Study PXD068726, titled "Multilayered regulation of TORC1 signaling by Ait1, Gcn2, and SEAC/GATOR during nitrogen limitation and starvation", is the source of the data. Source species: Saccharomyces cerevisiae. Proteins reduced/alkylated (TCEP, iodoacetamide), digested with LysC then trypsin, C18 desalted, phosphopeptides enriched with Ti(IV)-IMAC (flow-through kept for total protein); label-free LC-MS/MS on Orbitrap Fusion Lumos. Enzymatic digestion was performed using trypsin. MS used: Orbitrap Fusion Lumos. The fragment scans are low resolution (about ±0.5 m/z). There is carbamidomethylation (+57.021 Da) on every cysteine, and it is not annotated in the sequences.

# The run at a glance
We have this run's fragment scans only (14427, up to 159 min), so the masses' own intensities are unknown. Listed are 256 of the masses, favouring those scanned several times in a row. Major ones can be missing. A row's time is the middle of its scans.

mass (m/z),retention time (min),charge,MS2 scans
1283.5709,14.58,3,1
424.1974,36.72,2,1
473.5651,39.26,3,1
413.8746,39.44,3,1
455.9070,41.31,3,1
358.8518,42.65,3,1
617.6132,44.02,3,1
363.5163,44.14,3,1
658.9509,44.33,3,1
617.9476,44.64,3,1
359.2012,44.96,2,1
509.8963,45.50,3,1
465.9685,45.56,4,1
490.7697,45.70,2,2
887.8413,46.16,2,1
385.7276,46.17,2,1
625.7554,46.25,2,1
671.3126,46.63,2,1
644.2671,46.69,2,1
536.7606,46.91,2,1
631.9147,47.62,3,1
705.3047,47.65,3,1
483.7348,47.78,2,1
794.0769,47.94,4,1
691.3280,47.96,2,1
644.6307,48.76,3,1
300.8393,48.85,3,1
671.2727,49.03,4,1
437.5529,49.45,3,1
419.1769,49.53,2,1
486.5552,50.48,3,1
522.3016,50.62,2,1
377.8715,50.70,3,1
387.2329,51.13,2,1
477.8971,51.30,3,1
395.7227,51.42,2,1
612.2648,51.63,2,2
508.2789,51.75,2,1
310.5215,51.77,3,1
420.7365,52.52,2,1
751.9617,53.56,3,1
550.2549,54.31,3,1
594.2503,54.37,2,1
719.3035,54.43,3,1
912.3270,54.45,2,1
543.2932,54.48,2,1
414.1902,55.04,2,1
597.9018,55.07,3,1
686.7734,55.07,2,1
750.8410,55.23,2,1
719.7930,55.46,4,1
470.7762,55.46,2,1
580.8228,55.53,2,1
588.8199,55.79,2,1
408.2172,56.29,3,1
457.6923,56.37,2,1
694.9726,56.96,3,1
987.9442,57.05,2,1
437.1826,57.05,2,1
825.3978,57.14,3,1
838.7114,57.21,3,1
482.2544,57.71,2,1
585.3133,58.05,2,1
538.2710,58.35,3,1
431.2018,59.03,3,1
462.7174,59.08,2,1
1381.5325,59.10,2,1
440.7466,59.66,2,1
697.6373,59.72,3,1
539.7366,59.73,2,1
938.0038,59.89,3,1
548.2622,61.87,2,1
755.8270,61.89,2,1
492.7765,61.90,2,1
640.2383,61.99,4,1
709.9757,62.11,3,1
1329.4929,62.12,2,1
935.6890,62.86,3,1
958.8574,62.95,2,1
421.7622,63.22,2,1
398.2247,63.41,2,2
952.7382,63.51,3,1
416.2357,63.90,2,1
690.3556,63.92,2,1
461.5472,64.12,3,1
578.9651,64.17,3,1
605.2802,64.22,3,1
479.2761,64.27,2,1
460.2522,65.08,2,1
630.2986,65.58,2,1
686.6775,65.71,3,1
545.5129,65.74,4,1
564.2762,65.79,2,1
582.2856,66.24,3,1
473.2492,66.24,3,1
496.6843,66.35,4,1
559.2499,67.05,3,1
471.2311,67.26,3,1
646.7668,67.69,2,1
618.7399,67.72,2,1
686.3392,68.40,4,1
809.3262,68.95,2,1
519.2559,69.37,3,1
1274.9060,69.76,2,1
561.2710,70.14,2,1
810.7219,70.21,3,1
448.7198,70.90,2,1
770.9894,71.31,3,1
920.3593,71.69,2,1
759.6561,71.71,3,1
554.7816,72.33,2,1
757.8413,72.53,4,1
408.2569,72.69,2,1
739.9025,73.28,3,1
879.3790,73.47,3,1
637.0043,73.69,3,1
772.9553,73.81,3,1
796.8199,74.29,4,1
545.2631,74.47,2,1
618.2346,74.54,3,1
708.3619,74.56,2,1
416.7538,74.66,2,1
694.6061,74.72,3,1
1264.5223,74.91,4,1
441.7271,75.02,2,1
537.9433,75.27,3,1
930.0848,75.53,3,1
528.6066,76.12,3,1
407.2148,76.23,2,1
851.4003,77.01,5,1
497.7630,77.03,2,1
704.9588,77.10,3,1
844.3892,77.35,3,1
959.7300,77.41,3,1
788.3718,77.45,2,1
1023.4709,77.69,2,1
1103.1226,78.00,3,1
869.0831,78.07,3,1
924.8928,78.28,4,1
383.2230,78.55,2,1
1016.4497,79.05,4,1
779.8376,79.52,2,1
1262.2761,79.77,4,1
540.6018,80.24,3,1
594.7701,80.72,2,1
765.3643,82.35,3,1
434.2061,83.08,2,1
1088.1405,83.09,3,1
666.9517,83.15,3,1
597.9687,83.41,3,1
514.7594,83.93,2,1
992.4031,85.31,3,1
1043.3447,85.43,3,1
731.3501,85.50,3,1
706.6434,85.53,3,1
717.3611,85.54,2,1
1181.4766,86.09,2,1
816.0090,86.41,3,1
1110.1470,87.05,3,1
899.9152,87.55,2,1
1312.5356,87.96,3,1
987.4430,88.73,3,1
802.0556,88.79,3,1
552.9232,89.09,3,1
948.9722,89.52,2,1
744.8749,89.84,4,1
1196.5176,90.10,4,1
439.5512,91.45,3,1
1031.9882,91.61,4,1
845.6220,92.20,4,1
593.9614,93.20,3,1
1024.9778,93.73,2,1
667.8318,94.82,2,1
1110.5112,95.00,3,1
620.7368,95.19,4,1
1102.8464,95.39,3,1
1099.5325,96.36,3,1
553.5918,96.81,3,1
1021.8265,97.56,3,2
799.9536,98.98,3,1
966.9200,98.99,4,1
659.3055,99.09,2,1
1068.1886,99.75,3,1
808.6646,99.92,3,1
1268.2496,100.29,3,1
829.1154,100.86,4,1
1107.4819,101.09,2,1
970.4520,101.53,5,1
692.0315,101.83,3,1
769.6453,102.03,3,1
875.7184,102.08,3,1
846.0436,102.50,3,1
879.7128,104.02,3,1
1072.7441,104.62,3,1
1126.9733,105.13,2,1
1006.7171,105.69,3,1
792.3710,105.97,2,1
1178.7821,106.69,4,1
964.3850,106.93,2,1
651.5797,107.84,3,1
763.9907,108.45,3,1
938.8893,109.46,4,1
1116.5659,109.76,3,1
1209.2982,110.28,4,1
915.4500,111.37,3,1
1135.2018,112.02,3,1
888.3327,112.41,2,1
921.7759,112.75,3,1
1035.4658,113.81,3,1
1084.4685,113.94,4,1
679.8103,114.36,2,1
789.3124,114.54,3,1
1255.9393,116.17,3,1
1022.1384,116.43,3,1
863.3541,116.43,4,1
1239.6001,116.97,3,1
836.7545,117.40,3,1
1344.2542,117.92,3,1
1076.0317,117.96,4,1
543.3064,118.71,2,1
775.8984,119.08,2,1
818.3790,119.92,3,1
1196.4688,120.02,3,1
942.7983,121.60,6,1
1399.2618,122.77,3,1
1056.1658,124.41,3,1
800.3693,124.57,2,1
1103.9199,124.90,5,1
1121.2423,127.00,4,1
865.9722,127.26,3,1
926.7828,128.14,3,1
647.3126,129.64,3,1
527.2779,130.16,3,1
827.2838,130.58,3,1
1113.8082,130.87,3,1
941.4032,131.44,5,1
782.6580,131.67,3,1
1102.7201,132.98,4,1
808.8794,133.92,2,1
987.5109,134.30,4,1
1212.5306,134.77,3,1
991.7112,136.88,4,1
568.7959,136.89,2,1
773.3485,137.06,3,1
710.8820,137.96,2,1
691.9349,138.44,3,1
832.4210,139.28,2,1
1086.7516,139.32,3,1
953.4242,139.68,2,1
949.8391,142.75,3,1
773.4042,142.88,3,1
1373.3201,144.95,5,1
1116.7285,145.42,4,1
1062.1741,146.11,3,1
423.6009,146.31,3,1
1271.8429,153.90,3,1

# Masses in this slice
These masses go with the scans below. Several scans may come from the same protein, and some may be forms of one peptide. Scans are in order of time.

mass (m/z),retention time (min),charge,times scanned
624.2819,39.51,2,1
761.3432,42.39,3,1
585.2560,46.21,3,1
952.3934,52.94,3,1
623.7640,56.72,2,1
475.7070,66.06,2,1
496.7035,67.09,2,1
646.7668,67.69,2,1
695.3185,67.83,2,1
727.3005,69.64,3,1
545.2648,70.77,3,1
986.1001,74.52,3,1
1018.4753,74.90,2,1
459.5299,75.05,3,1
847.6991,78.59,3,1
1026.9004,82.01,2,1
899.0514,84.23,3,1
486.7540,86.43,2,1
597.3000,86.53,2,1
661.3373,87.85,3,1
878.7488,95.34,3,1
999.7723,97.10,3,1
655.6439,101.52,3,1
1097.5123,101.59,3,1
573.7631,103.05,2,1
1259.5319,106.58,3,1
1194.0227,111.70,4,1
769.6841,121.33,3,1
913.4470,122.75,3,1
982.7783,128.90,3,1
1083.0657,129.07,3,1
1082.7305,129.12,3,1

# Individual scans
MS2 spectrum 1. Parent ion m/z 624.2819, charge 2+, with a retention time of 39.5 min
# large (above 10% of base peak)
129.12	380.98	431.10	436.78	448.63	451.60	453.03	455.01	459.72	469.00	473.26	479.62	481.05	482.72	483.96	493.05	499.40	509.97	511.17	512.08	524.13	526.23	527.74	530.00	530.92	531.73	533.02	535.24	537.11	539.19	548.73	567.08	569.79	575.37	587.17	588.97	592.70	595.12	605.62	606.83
Fragment ions: y4-H3PO4 = 473.26 | parent-H3PO4(2+) = 575.37
Ranking:
1. KLSM(+15.99)SNTT(+79.97)NR	0.35
2. KLSM(+15.99)SNT(+79.97)TNR	0.25
3. KLS(+79.97)M(+15.99)SNTTNR	0.20
4. KLSM(+15.99)S(+79.97)NTTNR	0.20
Source protein: Serine/threonine-protein kinase RIM15 (RIM15, P43565)

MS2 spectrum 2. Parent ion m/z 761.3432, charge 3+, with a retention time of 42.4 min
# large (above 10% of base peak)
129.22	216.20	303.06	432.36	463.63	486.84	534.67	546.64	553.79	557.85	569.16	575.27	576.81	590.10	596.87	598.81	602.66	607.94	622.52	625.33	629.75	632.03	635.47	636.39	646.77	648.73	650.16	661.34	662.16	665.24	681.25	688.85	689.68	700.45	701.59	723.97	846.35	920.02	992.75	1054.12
Fragment ions: y2 = 303.06 | y3 = 432.36 | y4 = 569.16 | y11(2+) = 650.16 | y18(3+) = 723.97 | b11-H3PO4(2+) = 629.75
Ranking:
1. ISKQETS(+79.97)EEEDTAGKHEQR	0.40
2. IS(+79.97)KQETSEEEDTAGKHEQR	0.25
3. ISKQET(+79.97)SEEEDTAGKHEQR	0.20
4. ISKQETSEEEDT(+79.97)AGKHEQR	0.05
Source protein: Protein HOS4 (HOS4, P40480)

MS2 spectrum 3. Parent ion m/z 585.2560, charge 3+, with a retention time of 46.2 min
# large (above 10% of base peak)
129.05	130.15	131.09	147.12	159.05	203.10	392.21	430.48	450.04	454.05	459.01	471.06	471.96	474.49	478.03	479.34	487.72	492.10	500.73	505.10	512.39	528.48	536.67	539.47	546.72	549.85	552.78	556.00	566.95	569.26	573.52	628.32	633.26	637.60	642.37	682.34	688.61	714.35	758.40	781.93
Fragment ions: y1 = 147.12 | b2 = 159.05 | b9(2+) = 450.04 | b13(2+) = 682.34 | b15(3+) = 536.67 | y7-H3PO4 = 758.40 | y12-H3PO4(2+) = 637.60 | b13-H3PO4(2+) = 633.26 | a2 = 131.09 | y5 or b7 = 714.35 | parent-H3PO4(3+) = 552.78
Ranking:
1. SASHESDLAAARS(+79.97)EDK	0.80
Source protein: VPS10 homolog 1 (VTH1, P40438) (or a close relative), if the peptide is right

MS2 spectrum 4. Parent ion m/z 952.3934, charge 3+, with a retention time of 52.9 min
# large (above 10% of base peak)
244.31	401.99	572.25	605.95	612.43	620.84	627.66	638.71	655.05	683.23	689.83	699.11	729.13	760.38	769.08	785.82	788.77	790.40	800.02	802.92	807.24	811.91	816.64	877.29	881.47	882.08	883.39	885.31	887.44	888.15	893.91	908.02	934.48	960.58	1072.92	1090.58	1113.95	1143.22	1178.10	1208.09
Fragment ions: y9(2+) = 572.25 | y10(2+) = 620.84 | y13(2+) = 816.64 | y17(3+) = 683.23 | y12-H3PO4(2+) = 699.11
Ranking:
1. QDAS(+79.97)PDDDRSGHSS(+79.97)PREEGQQQIR	0.50
2. QDASPDDDRS(+79.97)GHSS(+79.97)PREEGQQQIR	0.20
3. QDASPDDDRSGHS(+79.97)S(+79.97)PREEGQQQIR	0.15
Source protein: SNF1 protein kinase subunit beta-2 (SIP2, P34164)

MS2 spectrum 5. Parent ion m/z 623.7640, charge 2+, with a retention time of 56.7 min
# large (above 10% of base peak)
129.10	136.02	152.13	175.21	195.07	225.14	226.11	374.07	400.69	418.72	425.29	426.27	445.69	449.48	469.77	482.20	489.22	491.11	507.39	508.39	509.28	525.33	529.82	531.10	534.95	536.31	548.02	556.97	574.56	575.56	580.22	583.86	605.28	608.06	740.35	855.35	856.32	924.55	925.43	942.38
Fragment ions: y1 = 175.21 | y3 = 425.29 | y6 = 740.35 | y7 = 855.35 | y9(2+) = 580.22 | b2 = 225.14 | b4 = 507.39 | b5 = 608.06 | y8-H3PO4 = 924.55 | b3-H2O = 374.07 | b4-H2O = 489.22 | parent-H3PO4(2+) = 574.56 | Imm-Y = 136.02 | y7 isotope = 856.32 | y8-H3PO4 isotope = 925.43
Ranking:
1. SHS(+79.97)DTTLSYR	0.85
2. S(+79.97)HSDTTLSYR	0.15
Source protein: Protein SCD5 (SCD5, P34758)

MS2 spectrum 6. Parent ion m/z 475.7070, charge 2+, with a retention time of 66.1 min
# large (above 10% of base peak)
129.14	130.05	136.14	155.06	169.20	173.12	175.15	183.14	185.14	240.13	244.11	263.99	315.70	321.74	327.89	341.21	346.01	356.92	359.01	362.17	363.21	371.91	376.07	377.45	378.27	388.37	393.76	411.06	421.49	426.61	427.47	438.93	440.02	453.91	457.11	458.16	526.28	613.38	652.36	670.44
Fragment ions: y1 = 175.15 | y3 = 363.21 | y4 = 526.28 | y5 = 613.38 | y6 = 670.44 | y6-H2O = 652.36 | b2-H3PO4 = 183.14 | b3-H3PO4 = 240.13 | parent-H3PO4(2+) = 426.61 | Imm-Y = 136.14
Ranking:
1. S(+79.97)LGSYSTR	0.99
Source protein: Actin-regulating kinase 1 (ARK1, P53974)

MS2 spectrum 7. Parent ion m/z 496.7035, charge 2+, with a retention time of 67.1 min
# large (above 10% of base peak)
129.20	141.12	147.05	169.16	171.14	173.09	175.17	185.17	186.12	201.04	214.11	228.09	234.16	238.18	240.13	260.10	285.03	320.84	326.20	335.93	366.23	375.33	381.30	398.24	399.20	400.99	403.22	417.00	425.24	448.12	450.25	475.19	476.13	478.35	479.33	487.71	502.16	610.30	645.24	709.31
Fragment ions: y1 = 147.05 | y2 = 234.16 | y3 = 381.30 | b2 = 186.12 | b3 = 285.03 | y1-H2O = 129.20 | y4-H3PO4 = 450.25 | y5-H3PO4 = 610.30 | y6-H3PO4 = 709.31 | parent-H3PO4(2+) = 448.12 | parent-H2O(2+) = 487.71
Ranking:
1. ANVCS(+79.97)FSK	0.95
Source protein: Inheritance of peroxisomes protein 2 (INP2, Q03824)

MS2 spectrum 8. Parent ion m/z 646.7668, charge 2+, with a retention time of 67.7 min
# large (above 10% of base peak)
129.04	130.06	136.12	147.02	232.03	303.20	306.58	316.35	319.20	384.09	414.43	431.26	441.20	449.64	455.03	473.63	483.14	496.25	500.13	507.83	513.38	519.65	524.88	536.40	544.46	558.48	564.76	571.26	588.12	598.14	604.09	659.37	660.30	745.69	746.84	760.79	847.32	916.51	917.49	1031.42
Fragment ions: y2 = 232.03 | y3 = 303.20 | y4 = 431.26 | y5 = 544.46 | y6 = 659.37 | y8 = 847.32 | y9(2+) = 507.83 | y9-H3PO4 = 916.51 | y10-H3PO4 = 1031.42 | b5-H3PO4 = 536.40 | parent-H3PO4(2+) = 598.14 | y6 isotope = 660.30
Ranking:
1. YDS(+79.97)STDLQAGR	0.80
2. YDSS(+79.97)TDLQAGR	0.15
Source protein: Protein SQS1 (SQS1, P53866)

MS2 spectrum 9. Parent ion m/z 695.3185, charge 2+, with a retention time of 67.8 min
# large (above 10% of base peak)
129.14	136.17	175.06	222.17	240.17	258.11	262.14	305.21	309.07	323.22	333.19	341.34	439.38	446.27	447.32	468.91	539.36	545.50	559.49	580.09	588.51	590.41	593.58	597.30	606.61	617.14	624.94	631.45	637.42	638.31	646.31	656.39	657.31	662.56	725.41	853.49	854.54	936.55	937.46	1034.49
Fragment ions: y1 = 175.06 | y2 = 262.14 | y3 = 333.19 | y4 = 446.27 | y6 = 656.39 | b2 = 258.11 | y7-H3PO4 = 725.41 | y8-H3PO4 = 853.49 | y9-H3PO4 = 1034.49 | b2-H2O = 240.17 | y5 or b10-H3PO4(2+) = 559.49 | parent-H3PO4(2+) = 646.31 | y6 isotope = 657.31 | y8-H3PO4 isotope = 854.54
Ranking:
1. EKT(+79.97)QS(+79.97)PILASR	0.99
Source protein: Protein HOS4 (HOS4, P40480)

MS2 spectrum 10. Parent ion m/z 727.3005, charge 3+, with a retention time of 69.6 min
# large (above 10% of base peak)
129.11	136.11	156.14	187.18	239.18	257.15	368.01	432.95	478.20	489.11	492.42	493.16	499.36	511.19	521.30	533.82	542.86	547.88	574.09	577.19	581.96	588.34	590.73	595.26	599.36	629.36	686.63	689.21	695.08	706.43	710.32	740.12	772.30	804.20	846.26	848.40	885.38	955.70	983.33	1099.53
Fragment ions: y1 = 156.14 | y2 = 257.15 | y2(2+) = 129.11 | b5 = 588.34 | b7 = 846.26 | b9(2+) = 542.86 | y2-H2O = 239.18 | y7-H3PO4 = 772.30 | y8-H3PO4 = 885.38 | y10-H3PO4 = 1099.53 | b9-H2O(2+) = 533.82 | b8(2+) or y8(2+) = 492.42 | y10(2+) or b10(2+) = 599.36 | y8 or b8 = 983.33 | parent-H3PO4(3+) = 695.08
Ranking:
1. KSQEDEEHTILSDS(+79.97)DETH	0.50
2. KSQEDEEHTILS(+79.97)DSDETH	0.35
3. KSQEDEEHT(+79.97)ILSDSDETH	0.05
Source protein: Serine/threonine-protein kinase RIM15 (RIM15, P43565)

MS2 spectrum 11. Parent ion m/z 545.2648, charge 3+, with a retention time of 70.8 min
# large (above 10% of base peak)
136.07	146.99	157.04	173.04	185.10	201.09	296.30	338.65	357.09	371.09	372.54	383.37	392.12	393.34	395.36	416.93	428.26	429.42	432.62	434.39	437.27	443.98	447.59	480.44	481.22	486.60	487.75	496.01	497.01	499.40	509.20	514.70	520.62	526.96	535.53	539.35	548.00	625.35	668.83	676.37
Fragment ions: none made
Ranking: unassigned

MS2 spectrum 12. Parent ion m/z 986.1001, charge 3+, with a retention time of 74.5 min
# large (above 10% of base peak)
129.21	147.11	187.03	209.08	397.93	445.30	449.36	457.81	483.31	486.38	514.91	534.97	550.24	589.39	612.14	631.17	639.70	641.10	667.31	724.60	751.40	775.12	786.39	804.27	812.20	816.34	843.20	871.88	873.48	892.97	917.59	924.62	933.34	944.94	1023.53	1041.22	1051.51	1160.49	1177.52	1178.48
Fragment ions: y1 = 147.11 | y5 = 449.36 | y6 = 550.24 | y8 = 751.40 | y11 = 1023.53 | y13 = 1177.52 | b8(2+) = 457.81 | b9(2+) = 486.38 | b8-H3PO4 = 816.34 | b9-H3PO4 = 873.48 | a1 or y1-H2O = 129.21 | y13 isotope = 1178.48
Ranking:
1. RT(+79.97)SSASLMGSSSDGSVSTPGSNASNTTSGGK selected as M+1	0.30
2. RTSSAS(+79.97)LMGSSSDGSVSTPGSNASNTTSGGK selected as M+1	0.25
3. RTSS(+79.97)ASLMGSSSDGSVSTPGSNASNTTSGGK selected as M+1	0.15
4. RTS(+79.97)SASLMGSSSDGSVSTPGSNASNTTSGGK selected as M+1	0.15
Source protein: Serine/threonine-protein kinase RIM15 (RIM15, P43565)

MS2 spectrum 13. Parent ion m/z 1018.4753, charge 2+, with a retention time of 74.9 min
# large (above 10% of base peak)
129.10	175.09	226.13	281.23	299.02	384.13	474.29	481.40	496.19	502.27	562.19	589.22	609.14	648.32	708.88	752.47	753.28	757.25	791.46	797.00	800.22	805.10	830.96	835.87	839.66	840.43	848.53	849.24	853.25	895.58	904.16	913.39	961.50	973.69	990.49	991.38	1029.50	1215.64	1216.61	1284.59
Fragment ions: y1 = 175.09 | y4 = 502.27 | y5 = 589.22 | y6 = 752.47 | y7 = 853.25 | y8 = 990.49 | y8(2+) = 496.19 | y10 = 1215.64 | y14(2+) = 849.24 | y14-H3PO4(2+) = 800.22 | y15-H3PO4(2+) = 848.53 | b9-NH3 = 1029.50 | b11 or y11-H3PO4 = 1284.59 | y6 isotope = 753.28 | y8 isotope = 991.38 | y10 isotope = 1216.61
Ranking:
1. IEPSNIS(+79.97)PQHTYSNNVR	0.85
2. IEPS(+79.97)NISPQHTYSNNVR	0.15
Source protein: Protein SCD5 (SCD5, P34758)

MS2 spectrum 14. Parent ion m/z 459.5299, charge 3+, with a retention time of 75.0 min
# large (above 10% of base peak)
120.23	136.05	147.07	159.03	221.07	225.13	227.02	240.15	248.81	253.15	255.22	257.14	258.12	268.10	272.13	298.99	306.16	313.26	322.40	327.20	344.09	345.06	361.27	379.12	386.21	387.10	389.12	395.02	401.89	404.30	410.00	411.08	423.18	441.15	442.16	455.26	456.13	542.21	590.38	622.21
Fragment ions: none made
Ranking: unidentified

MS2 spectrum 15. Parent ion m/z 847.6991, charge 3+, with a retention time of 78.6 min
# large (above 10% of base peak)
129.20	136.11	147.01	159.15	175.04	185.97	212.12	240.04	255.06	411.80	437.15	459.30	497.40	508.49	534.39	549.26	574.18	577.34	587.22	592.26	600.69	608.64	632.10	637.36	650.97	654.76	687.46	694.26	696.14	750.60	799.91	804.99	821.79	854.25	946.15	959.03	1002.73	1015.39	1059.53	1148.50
Fragment ions: y1 = 147.01 | y5 = 577.34 | y13(2+) = 750.60 | b2 = 185.97 | y9-H3PO4 = 1015.39
Ranking:
1. KGSIIGDNQQTTANSS(+79.97)DS(+79.97)PTMTK	0.25
2. KGSIIGDNQQTTANS(+79.97)SDS(+79.97)PTMTK	0.20
3. KGS(+79.97)IIGDNQQTTANSSDS(+79.97)PTMTK	0.10
4. KGSIIGDNQQTT(+79.97)ANSSDS(+79.97)PTMTK	0.10
Source protein: Serine/threonine-protein kinase RIM15 (RIM15, P43565), if the peptide is right

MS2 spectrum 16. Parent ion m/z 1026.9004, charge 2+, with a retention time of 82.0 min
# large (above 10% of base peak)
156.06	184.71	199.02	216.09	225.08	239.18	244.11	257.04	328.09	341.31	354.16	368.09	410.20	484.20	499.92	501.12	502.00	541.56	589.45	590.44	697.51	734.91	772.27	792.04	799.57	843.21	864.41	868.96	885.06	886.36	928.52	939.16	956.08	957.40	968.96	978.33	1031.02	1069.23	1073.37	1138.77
Fragment ions: y1 = 156.06 | y2 = 257.04 | y4 = 501.12 | b2 = 216.09 | b8 = 956.08 | b9 = 1069.23 | y2-H2O = 239.18 | y3-H2O = 368.09 | y7-H3PO4 = 772.27 | y9-H3PO4(2+) = 499.92 | b2-NH3 = 199.02 | b3-NH3 = 328.09 | b8-NH3 = 939.16
Ranking:
1. SQEDEEHTILSDS(+79.97)DETH selected as M+1	0.60
2. SQEDEEHTILS(+79.97)DSDETH selected as M+1	0.35
Source protein: Serine/threonine-protein kinase RIM15 (RIM15, P43565)

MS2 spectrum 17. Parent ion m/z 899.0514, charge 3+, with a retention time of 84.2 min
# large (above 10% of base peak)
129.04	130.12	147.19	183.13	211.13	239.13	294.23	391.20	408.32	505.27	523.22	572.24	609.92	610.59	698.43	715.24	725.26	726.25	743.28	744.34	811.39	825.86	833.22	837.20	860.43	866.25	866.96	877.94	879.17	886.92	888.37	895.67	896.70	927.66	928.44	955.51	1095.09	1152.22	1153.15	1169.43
Fragment ions: y1 = 147.19 | y2 = 294.23 | y3 = 408.32 | y4 = 523.22 | b5 = 505.27 | b7 = 743.28 | y1-H2O = 129.04 | y3-NH3 = 391.20 | y10-H3PO4(2+) = 609.92 | b7-NH3 = 726.25 | b19-H3PO4(2+) = 1095.09 | b20-H3PO4(2+) = 1152.22 | y15-H3PO4(2+) or y14(2+) = 927.66 | parent-H3PO4(3+) = 866.25
Ranking:
1. SSNTDTHPLM(+15.99)YDNRLS(+79.97)QDDNFK selected as M+1	0.80
2. SSNTDTHPLM(+15.99)Y(+79.97)DNRLSQDDNFK selected as M+1	0.05
Source protein: Phospholipid-transporting ATPase NEO1 (NEO1, P40527)

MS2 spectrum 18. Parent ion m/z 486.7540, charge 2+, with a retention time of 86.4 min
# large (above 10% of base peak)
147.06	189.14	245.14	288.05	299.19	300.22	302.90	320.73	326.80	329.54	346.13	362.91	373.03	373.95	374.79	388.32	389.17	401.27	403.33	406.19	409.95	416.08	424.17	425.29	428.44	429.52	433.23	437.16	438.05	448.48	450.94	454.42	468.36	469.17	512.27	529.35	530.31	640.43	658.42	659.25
Fragment ions: y1 = 147.06 | y4 = 529.35 | y5 = 658.42 | y6(2+) = 403.33 | y4-NH3 = 512.27 | b3-H3PO4 = 346.13 | y3 or a3 = 416.08 | parent-H3PO4(2+) = 438.05 | y5 isotope = 659.25
Ranking:
1. S(+79.97)FELLRK	0.98
Source protein: Inheritance of peroxisomes protein 2 (INP2, Q03824)

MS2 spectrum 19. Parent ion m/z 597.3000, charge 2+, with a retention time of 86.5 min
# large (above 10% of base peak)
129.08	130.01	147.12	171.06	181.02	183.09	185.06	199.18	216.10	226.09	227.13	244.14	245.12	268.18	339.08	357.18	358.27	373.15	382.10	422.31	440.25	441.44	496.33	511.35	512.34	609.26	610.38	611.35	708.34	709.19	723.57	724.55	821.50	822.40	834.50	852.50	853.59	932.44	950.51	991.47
Fragment ions: y1 = 147.12 | y3 = 357.18 | y5 = 609.26 | y6 = 708.34 | y7 = 821.50 | y8 = 950.51 | b2 = 244.14 | b3 = 373.15 | y1-H2O = 129.08 | y4-H3PO4 = 440.25 | y5-H3PO4 = 511.35 | y6-H3PO4 = 610.38 | y7-H3PO4 = 723.57 | y8-H3PO4 = 852.50 | y8-H2O = 932.44 | b2-H2O = 226.09 | a2 = 216.10 | y3 isotope = 358.27 | y4-H3PO4 isotope = 441.44 | y5-H3PO4 isotope = 512.34 | y6-H3PO4 isotope = 611.35 | y6 isotope = 709.19 | y7-H3PO4 isotope = 724.55 | y7 isotope = 822.40 | y8-H3PO4 isotope = 853.59
Ranking:
1. NEEIVAT(+79.97)PIK	0.99
Source protein: Zinc transporter (ZRT2, A7A129)

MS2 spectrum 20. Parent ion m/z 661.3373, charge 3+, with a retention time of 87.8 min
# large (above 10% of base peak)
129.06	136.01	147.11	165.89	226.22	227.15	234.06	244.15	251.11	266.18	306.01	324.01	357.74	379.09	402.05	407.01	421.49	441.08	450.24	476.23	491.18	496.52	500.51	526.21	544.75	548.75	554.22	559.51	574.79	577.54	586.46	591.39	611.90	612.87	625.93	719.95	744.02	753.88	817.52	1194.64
Fragment ions: y1 = 147.11 | y2 = 244.15 | y9(2+) = 491.18 | y10(2+) = 574.79 | y14(2+) = 753.88 | b2 = 251.11 | b3 = 379.09 | b4 = 476.23 | y1-H2O = 129.06 | y2-H2O = 226.22 | y11-H3PO4(2+) = 554.22 | b11-H3PO4(2+) = 544.75 | y16-H3PO4(2+) or b8-NH3 = 817.52
Ranking:
1. IHKPTISGS(+79.97)PSTFGTFPK	0.80
2. IHKPTISGSPSTFGT(+79.97)FPK	0.10
Source protein: Serine/threonine-protein kinase RIM15 (RIM15, P43565)

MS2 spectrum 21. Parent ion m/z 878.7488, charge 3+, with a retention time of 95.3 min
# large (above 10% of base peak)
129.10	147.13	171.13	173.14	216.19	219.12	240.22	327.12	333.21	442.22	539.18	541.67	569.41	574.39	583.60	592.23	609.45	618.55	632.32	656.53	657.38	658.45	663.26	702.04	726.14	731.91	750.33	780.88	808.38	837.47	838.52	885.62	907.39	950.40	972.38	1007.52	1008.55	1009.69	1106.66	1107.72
Fragment ions: y1 = 147.13 | y6 = 663.26 | y7 = 750.33 | y8 = 837.47 | y9 = 950.40 | y10 = 1007.52 | y11 = 1106.66 | y14(2+) = 726.14 | b10(2+) = 592.23 | y1-H2O = 129.10 | b9-H3PO4 = 972.38 | a2 = 219.12 | y8 isotope = 838.52 | y10 isotope = 1008.55 | y11 isotope = 1107.72
Ranking:
1. DMPTES(+79.97)NKSINETVGLSSTTNTVK selected as M+1	0.40
2. DMPTESNKS(+79.97)INETVGLSSTTNTVK selected as M+1	0.25
3. DMPT(+79.97)ESNKSINETVGLSSTTNTVK selected as M+1	0.15
4. DMPTESNKSINET(+79.97)VGLSSTTNTVK selected as M+1	0.05
Source protein: m7GpppN-mRNA hydrolase (DCP2, P53550)

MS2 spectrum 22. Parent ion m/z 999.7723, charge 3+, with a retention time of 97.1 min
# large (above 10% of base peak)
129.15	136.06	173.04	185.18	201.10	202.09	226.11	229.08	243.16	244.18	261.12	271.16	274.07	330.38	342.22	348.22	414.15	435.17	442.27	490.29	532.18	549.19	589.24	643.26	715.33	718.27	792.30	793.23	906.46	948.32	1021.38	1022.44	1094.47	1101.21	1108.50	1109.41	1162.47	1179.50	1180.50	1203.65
Fragment ions: y2 = 261.12 | y3 = 348.22 | y4 = 435.17 | y5 = 549.19 | y7 = 792.30 | y8 = 906.46 | y9 = 1021.38 | y10 = 1108.50 | y11 = 1179.50 | b2 = 202.09 | b9 = 948.32 | y1-H2O = 129.15 | y2-H2O = 243.16 | y5-NH3 = 532.18 | y11-NH3 = 1162.47 | b3-H2O = 271.16 | b7-NH3 = 718.27 | b10-NH3 or b21-H2O(2+) = 1094.47 | Imm-Y = 136.06 | y9 isotope = 1022.44 | y10 isotope = 1109.41 | y11 isotope = 1180.50
Ranking:
1. NSSAFNNNVYATDGYSLASDNNENSSNK	0.90
Source protein: m7GpppN-mRNA hydrolase (DCP2, P53550)

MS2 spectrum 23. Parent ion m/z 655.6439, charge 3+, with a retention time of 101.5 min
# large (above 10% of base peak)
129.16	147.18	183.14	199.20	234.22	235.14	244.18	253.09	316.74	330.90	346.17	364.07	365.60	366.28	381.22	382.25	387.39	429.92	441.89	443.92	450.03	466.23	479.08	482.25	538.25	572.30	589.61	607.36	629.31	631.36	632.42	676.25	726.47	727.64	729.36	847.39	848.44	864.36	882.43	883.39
Fragment ions: y1 = 147.18 | y2 = 234.22 | y3 = 381.22 | y4 = 482.25 | y5 = 629.31 | y6 = 726.47 | b4 = 479.08 | b5 = 607.36 | y1-H2O = 129.16 | y8-H3PO4(2+) = 441.89 | y9-H2O(2+) = 538.25 | b3-H2O = 346.17 | b6-H3PO4 = 676.25 | b7-H3PO4(2+) = 387.39 | b8-H3PO4(2+) = 443.92 | a2 = 199.20 | b3 or y6(2+) = 364.07 | y3 isotope = 382.25 | y6 isotope = 727.64
Ranking:
1. LIHDKS(+79.97)PISS(+79.97)PFTFSK selected as M+1	0.80
2. LIHDKS(+79.97)PIS(+79.97)SPFTFSK selected as M+1	0.15
Source protein: Serine/threonine-protein kinase RIM15 (RIM15, P43565)

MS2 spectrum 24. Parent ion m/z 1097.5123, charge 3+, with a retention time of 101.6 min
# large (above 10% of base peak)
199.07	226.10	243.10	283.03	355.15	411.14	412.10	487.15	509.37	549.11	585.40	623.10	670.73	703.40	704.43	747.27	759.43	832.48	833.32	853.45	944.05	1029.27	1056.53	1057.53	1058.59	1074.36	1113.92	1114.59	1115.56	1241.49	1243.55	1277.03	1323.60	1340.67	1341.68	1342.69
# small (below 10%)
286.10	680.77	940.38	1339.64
Fragment ions: y7 = 832.48 | y9 = 1057.53 | y10 = 1114.59 | y11 = 1243.55 | y12 = 1340.67 | b4 = 487.15 | b11 = 1339.64 | b13(2+) = 747.27 | y2-NH3 = 286.10 | b2-H2O = 199.07 | b3-H2O = 355.15 | b6-H3PO4 = 703.40 | b9-H3PO4 = 1056.53 | b11-H3PO4 = 1241.49 | b11(2+) or y12(2+) = 670.73 | y12-NH3 or b25-H3PO4(2+) = 1323.60 | b6-H3PO4 isotope = 704.43 | y7 isotope = 833.32 | y9 isotope = 1058.59 | y12 isotope = 1341.68
Ranking:
1. TDRNFS(+79.97)PQQGQGPQESLPEGPQPSTMIQR	0.70
2. T(+79.97)DRNFSPQQGQGPQESLPEGPQPSTMIQR	0.15
Source protein: Transcriptional activator HAP5 (HAP5, Q02516)

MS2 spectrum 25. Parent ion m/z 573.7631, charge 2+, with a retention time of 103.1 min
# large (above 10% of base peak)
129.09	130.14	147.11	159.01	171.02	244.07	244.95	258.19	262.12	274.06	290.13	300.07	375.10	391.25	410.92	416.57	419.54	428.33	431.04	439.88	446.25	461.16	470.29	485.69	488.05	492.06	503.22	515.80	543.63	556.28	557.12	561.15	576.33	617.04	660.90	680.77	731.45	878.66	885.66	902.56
Fragment ions: y1 = 147.11 | y2 = 262.12 | y3 = 375.10 | y6 = 731.45 | y7 = 878.66 | y7(2+) = 439.88 | y1-H2O = 129.09 | y2-H2O = 244.07 | y4-H2O = 470.29 | b2-H3PO4 = 171.02 | b5-H3PO4 = 561.15 | b8-H3PO4 = 902.56
Ranking:
1. S(+79.97)TFNELIDK	0.85
2. ST(+79.97)FNELIDK	0.15
Source protein: Protein SIP5 (SIP5, P40210)

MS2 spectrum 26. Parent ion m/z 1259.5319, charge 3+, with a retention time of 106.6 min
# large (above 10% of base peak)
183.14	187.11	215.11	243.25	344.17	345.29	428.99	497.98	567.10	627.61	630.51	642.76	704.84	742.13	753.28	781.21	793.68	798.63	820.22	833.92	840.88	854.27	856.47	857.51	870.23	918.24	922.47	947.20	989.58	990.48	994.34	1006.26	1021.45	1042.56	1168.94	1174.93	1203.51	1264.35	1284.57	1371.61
Fragment ions: none made
Ranking: no reliable match

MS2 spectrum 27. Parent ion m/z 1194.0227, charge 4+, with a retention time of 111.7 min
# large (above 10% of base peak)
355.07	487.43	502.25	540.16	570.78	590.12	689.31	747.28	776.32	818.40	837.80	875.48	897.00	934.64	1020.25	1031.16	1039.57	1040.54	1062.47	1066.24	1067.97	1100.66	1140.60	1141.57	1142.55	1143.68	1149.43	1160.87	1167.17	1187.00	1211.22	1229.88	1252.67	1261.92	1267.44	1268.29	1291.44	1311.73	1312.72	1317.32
Fragment ions: none made
Ranking: not identified

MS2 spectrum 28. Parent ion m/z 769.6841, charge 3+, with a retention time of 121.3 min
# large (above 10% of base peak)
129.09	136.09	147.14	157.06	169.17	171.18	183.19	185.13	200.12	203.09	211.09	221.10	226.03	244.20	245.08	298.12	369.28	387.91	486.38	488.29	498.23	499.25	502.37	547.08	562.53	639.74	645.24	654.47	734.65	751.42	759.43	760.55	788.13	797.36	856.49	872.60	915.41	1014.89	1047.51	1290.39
Fragment ions: y1 = 147.14 | y2 = 244.20 | y7 = 759.43 | y8 = 872.60 | b2 = 203.09 | y1-H2O = 129.09 | b2-H2O or b4-H3PO4(2+) = 185.13 | y6 or b6-H3PO4 = 645.24 | Imm-Y = 136.09
Ranking:
1. SDS(+79.97)PLYQTFSNDINSQSVPK	0.40
2. SDSPLYQTFS(+79.97)NDINSQSVPK	0.25
3. SDSPLYQT(+79.97)FSNDINSQSVPK	0.15
4. SDSPLY(+79.97)QTFSNDINSQSVPK	0.05
Source protein: Uncharacterized protein YPR084W (YPR084W, Q06821)

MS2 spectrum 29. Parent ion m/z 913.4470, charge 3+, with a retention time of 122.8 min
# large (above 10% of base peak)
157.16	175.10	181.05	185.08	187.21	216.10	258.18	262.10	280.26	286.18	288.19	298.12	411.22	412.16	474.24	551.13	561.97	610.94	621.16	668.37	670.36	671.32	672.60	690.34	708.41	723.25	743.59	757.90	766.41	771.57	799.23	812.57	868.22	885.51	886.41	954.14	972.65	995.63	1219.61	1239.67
Fragment ions: y1 = 175.10 | y2 = 288.19 | y4 = 474.24 | y6 = 670.36 | y7 = 771.57 | y8 = 885.51 | y9 = 972.65 | b2 = 216.10 | b15(2+) = 743.59 | y1-H2O = 157.16 | b3-NH3 = 298.12 | y6 isotope = 671.32
Ranking:
1. SQVGEAPSLLSSNNTS(+79.97)NSNTPVSVIR	0.30
2. SQVGEAPSLLSSNNT(+79.97)SNSNTPVSVIR	0.15
3. SQVGEAPSLLS(+79.97)SNNTSNSNTPVSVIR	0.10
4. SQVGEAPSLLSS(+79.97)NNTSNSNTPVSVIR	0.10
Source protein: Protein PTI1 (PTI1, P39927), if the peptide is right

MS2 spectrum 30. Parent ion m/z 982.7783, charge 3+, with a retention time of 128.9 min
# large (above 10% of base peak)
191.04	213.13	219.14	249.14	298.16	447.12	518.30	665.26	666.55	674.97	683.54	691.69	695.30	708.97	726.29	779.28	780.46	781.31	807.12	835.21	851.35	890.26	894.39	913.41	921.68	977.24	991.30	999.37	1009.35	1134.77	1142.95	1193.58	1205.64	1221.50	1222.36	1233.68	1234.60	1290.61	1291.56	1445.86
Fragment ions: y4 = 447.12 | y5 = 518.30 | y6 = 665.26 | y7 = 779.28 | y8 = 894.39 | y9 = 1009.35 | b2 = 219.14 | b6 = 695.30 | b7 = 851.35 | b11 = 1233.68 | b13 = 1445.86 | y11-H3PO4 = 1193.58 | y12-H3PO4 = 1290.61 | y19-H3PO4(2+) = 999.37 | a2 = 191.04 | b11 isotope = 1234.60
Ranking:
1. AFESFLRPPSTPDLPS(+79.97)DDDNFAANSR	0.95
Source protein: Uncharacterized protein YLR149C (YLR149C, Q99296)

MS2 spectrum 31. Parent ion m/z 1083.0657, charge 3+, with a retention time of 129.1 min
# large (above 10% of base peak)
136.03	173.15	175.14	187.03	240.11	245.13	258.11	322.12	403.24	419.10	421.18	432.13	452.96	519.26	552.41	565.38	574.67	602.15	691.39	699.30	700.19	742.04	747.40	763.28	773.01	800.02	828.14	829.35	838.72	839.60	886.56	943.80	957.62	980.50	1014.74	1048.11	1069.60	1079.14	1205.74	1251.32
Fragment ions: y1 = 175.14 | y2 = 322.12 | y3 = 421.18 | y5 = 699.30 | b3 = 258.11 | b3-H2O = 240.11 | Imm-Y = 136.03 | y5 isotope = 700.19
Ranking:
1. GSLEGEDNGNS(+79.97)DGADGEMDEDDEEYDVFR selected as M+1	0.70
2. GS(+79.97)LEGEDNGNSDGADGEMDEDDEEYDVFR selected as M+1	0.20
Source protein: Transcriptional activator HAP5 (HAP5, Q02516)

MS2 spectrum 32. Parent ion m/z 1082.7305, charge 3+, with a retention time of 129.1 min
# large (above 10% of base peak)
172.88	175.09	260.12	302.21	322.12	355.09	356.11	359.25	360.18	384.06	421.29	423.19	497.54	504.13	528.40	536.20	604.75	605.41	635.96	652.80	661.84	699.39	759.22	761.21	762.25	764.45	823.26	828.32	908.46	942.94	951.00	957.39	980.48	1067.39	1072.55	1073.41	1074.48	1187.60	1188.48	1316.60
Fragment ions: y1 = 175.09 | y2 = 322.12 | y3 = 421.29 | y4 = 536.20 | y5 = 699.39 | y6 = 828.32 | y7 = 957.39 | y8 = 1072.55 | y9 = 1187.60 | y10 = 1316.60 | b18(2+) = 908.46 | y9 isotope = 1188.48
Ranking:
1. GS(+79.97)LEGEDNGNSDGADGEMDEDDEEYDVFR	0.60
2. GSLEGEDNGNS(+79.97)DGADGEMDEDDEEYDVFR	0.30
Source protein: Transcriptional activator HAP5 (HAP5, Q02516)

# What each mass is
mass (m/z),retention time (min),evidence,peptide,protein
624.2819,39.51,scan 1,KLSM(+15.99)SNTT(+79.97)NR (site uncertain),RIM15
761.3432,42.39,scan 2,ISKQETS(+79.97)EEEDTAGKHEQR (site uncertain),HOS4
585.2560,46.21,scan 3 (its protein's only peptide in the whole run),SASHESDLAAARS(+79.97)EDK (uncertain),"VTH1 (or a close relative), if the peptide is right (rests on one peptide)"
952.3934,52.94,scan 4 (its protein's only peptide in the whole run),QDAS(+79.97)PDDDRSGHSS(+79.97)PREEGQQQIR (site uncertain),SIP2 (rests on one peptide)
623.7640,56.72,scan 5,SHS(+79.97)DTTLSYR (site uncertain),SCD5
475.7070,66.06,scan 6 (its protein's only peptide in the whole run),S(+79.97)LGSYSTR,ARK1 (rests on one peptide)
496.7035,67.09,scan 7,ANVCS(+79.97)FSK,INP2
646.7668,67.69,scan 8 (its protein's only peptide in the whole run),YDS(+79.97)STDLQAGR (site uncertain),SQS1 (rests on one peptide)
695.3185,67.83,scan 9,EKT(+79.97)QS(+79.97)PILASR,HOS4
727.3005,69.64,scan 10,KSQEDEEHTILSDS(+79.97)DETH (site uncertain),RIM15
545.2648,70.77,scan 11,unknown,-
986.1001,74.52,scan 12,RT(+79.97)SSASLMGSSSDGSVSTPGSNASNTTSGGK selected as M+1 (site uncertain),RIM15
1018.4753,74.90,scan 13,IEPSNIS(+79.97)PQHTYSNNVR (site uncertain),SCD5
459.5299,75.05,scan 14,unknown,-
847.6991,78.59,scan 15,KGSIIGDNQQTTANSS(+79.97)DS(+79.97)PTMTK (only a guess),"RIM15, if the peptide is right"
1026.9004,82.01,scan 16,SQEDEEHTILSDS(+79.97)DETH selected as M+1 (site uncertain),RIM15
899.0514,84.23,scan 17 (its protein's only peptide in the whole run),SSNTDTHPLM(+15.99)YDNRLS(+79.97)QDDNFK selected as M+1 (site uncertain),NEO1 (rests on one peptide)
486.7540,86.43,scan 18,S(+79.97)FELLRK,INP2
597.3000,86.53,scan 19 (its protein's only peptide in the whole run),NEEIVAT(+79.97)PIK,ZRT2 (rests on one peptide)
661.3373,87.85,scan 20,IHKPTISGS(+79.97)PSTFGTFPK (site uncertain),RIM15
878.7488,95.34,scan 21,DMPTES(+79.97)NKSINETVGLSSTTNTVK selected as M+1 (site uncertain),DCP2
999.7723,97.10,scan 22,NSSAFNNNVYATDGYSLASDNNENSSNK,DCP2
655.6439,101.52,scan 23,LIHDKS(+79.97)PISS(+79.97)PFTFSK selected as M+1 (site uncertain),RIM15
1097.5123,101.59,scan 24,TDRNFS(+79.97)PQQGQGPQESLPEGPQPSTMIQR (site uncertain),HAP5
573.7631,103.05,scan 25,S(+79.97)TFNELIDK (site uncertain),SIP5
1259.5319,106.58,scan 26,unknown,-
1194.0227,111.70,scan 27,unknown,-
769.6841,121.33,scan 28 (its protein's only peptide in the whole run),SDS(+79.97)PLYQTFSNDINSQSVPK (site uncertain),YPR084W (rests on one peptide)
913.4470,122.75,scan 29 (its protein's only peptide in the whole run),SQVGEAPSLLSSNNTS(+79.97)NSNTPVSVIR (only a guess),"PTI1, if the peptide is right (rests on one peptide)"
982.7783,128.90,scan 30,AFESFLRPPSTPDLPS(+79.97)DDDNFAANSR,YLR149C
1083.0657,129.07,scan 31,GSLEGEDNGNS(+79.97)DGADGEMDEDDEEYDVFR selected as M+1 (site uncertain),HAP5
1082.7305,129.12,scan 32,GS(+79.97)LEGEDNGNSDGADGEMDEDDEEYDVFR (site uncertain),HAP5

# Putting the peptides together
- Scans 1, 10, 12, 16, 20 and 23: 6 peptides of Serine/threonine-protein kinase RIM15 (RIM15, P43565). These scans cover residues 728-743, 1335-1344, 1461-1491, 1494-1511 and 1753-1770 of its 1770 residues. Scan 15 may belong here too.
- Scans 2 and 9: 2 peptides of Protein HOS4 (HOS4, P40480). These scans cover residues 32-50 and 686-696 of its 1083 residues.
- Scans 5 and 13: 2 peptides of Protein SCD5 (SCD5, P34758). These scans cover residues 55-64 and 558-574 of its 872 residues.
- Scans 7 and 18: 2 peptides of Inheritance of peroxisomes protein 2 (INP2, Q03824). These scans cover residues 456-463 and 648-654 of its 705 residues.
- Scans 21 and 22: 2 peptides of m7GpppN-mRNA hydrolase (DCP2, P53550). These scans cover residues 674-697 and 906-933 of its 970 residues.
- Scans 24, 31 and 32: 2 peptides of Transcriptional activator HAP5 (HAP5, Q02516). These scans cover residues 2-30 and 88-116 of its 242 residues.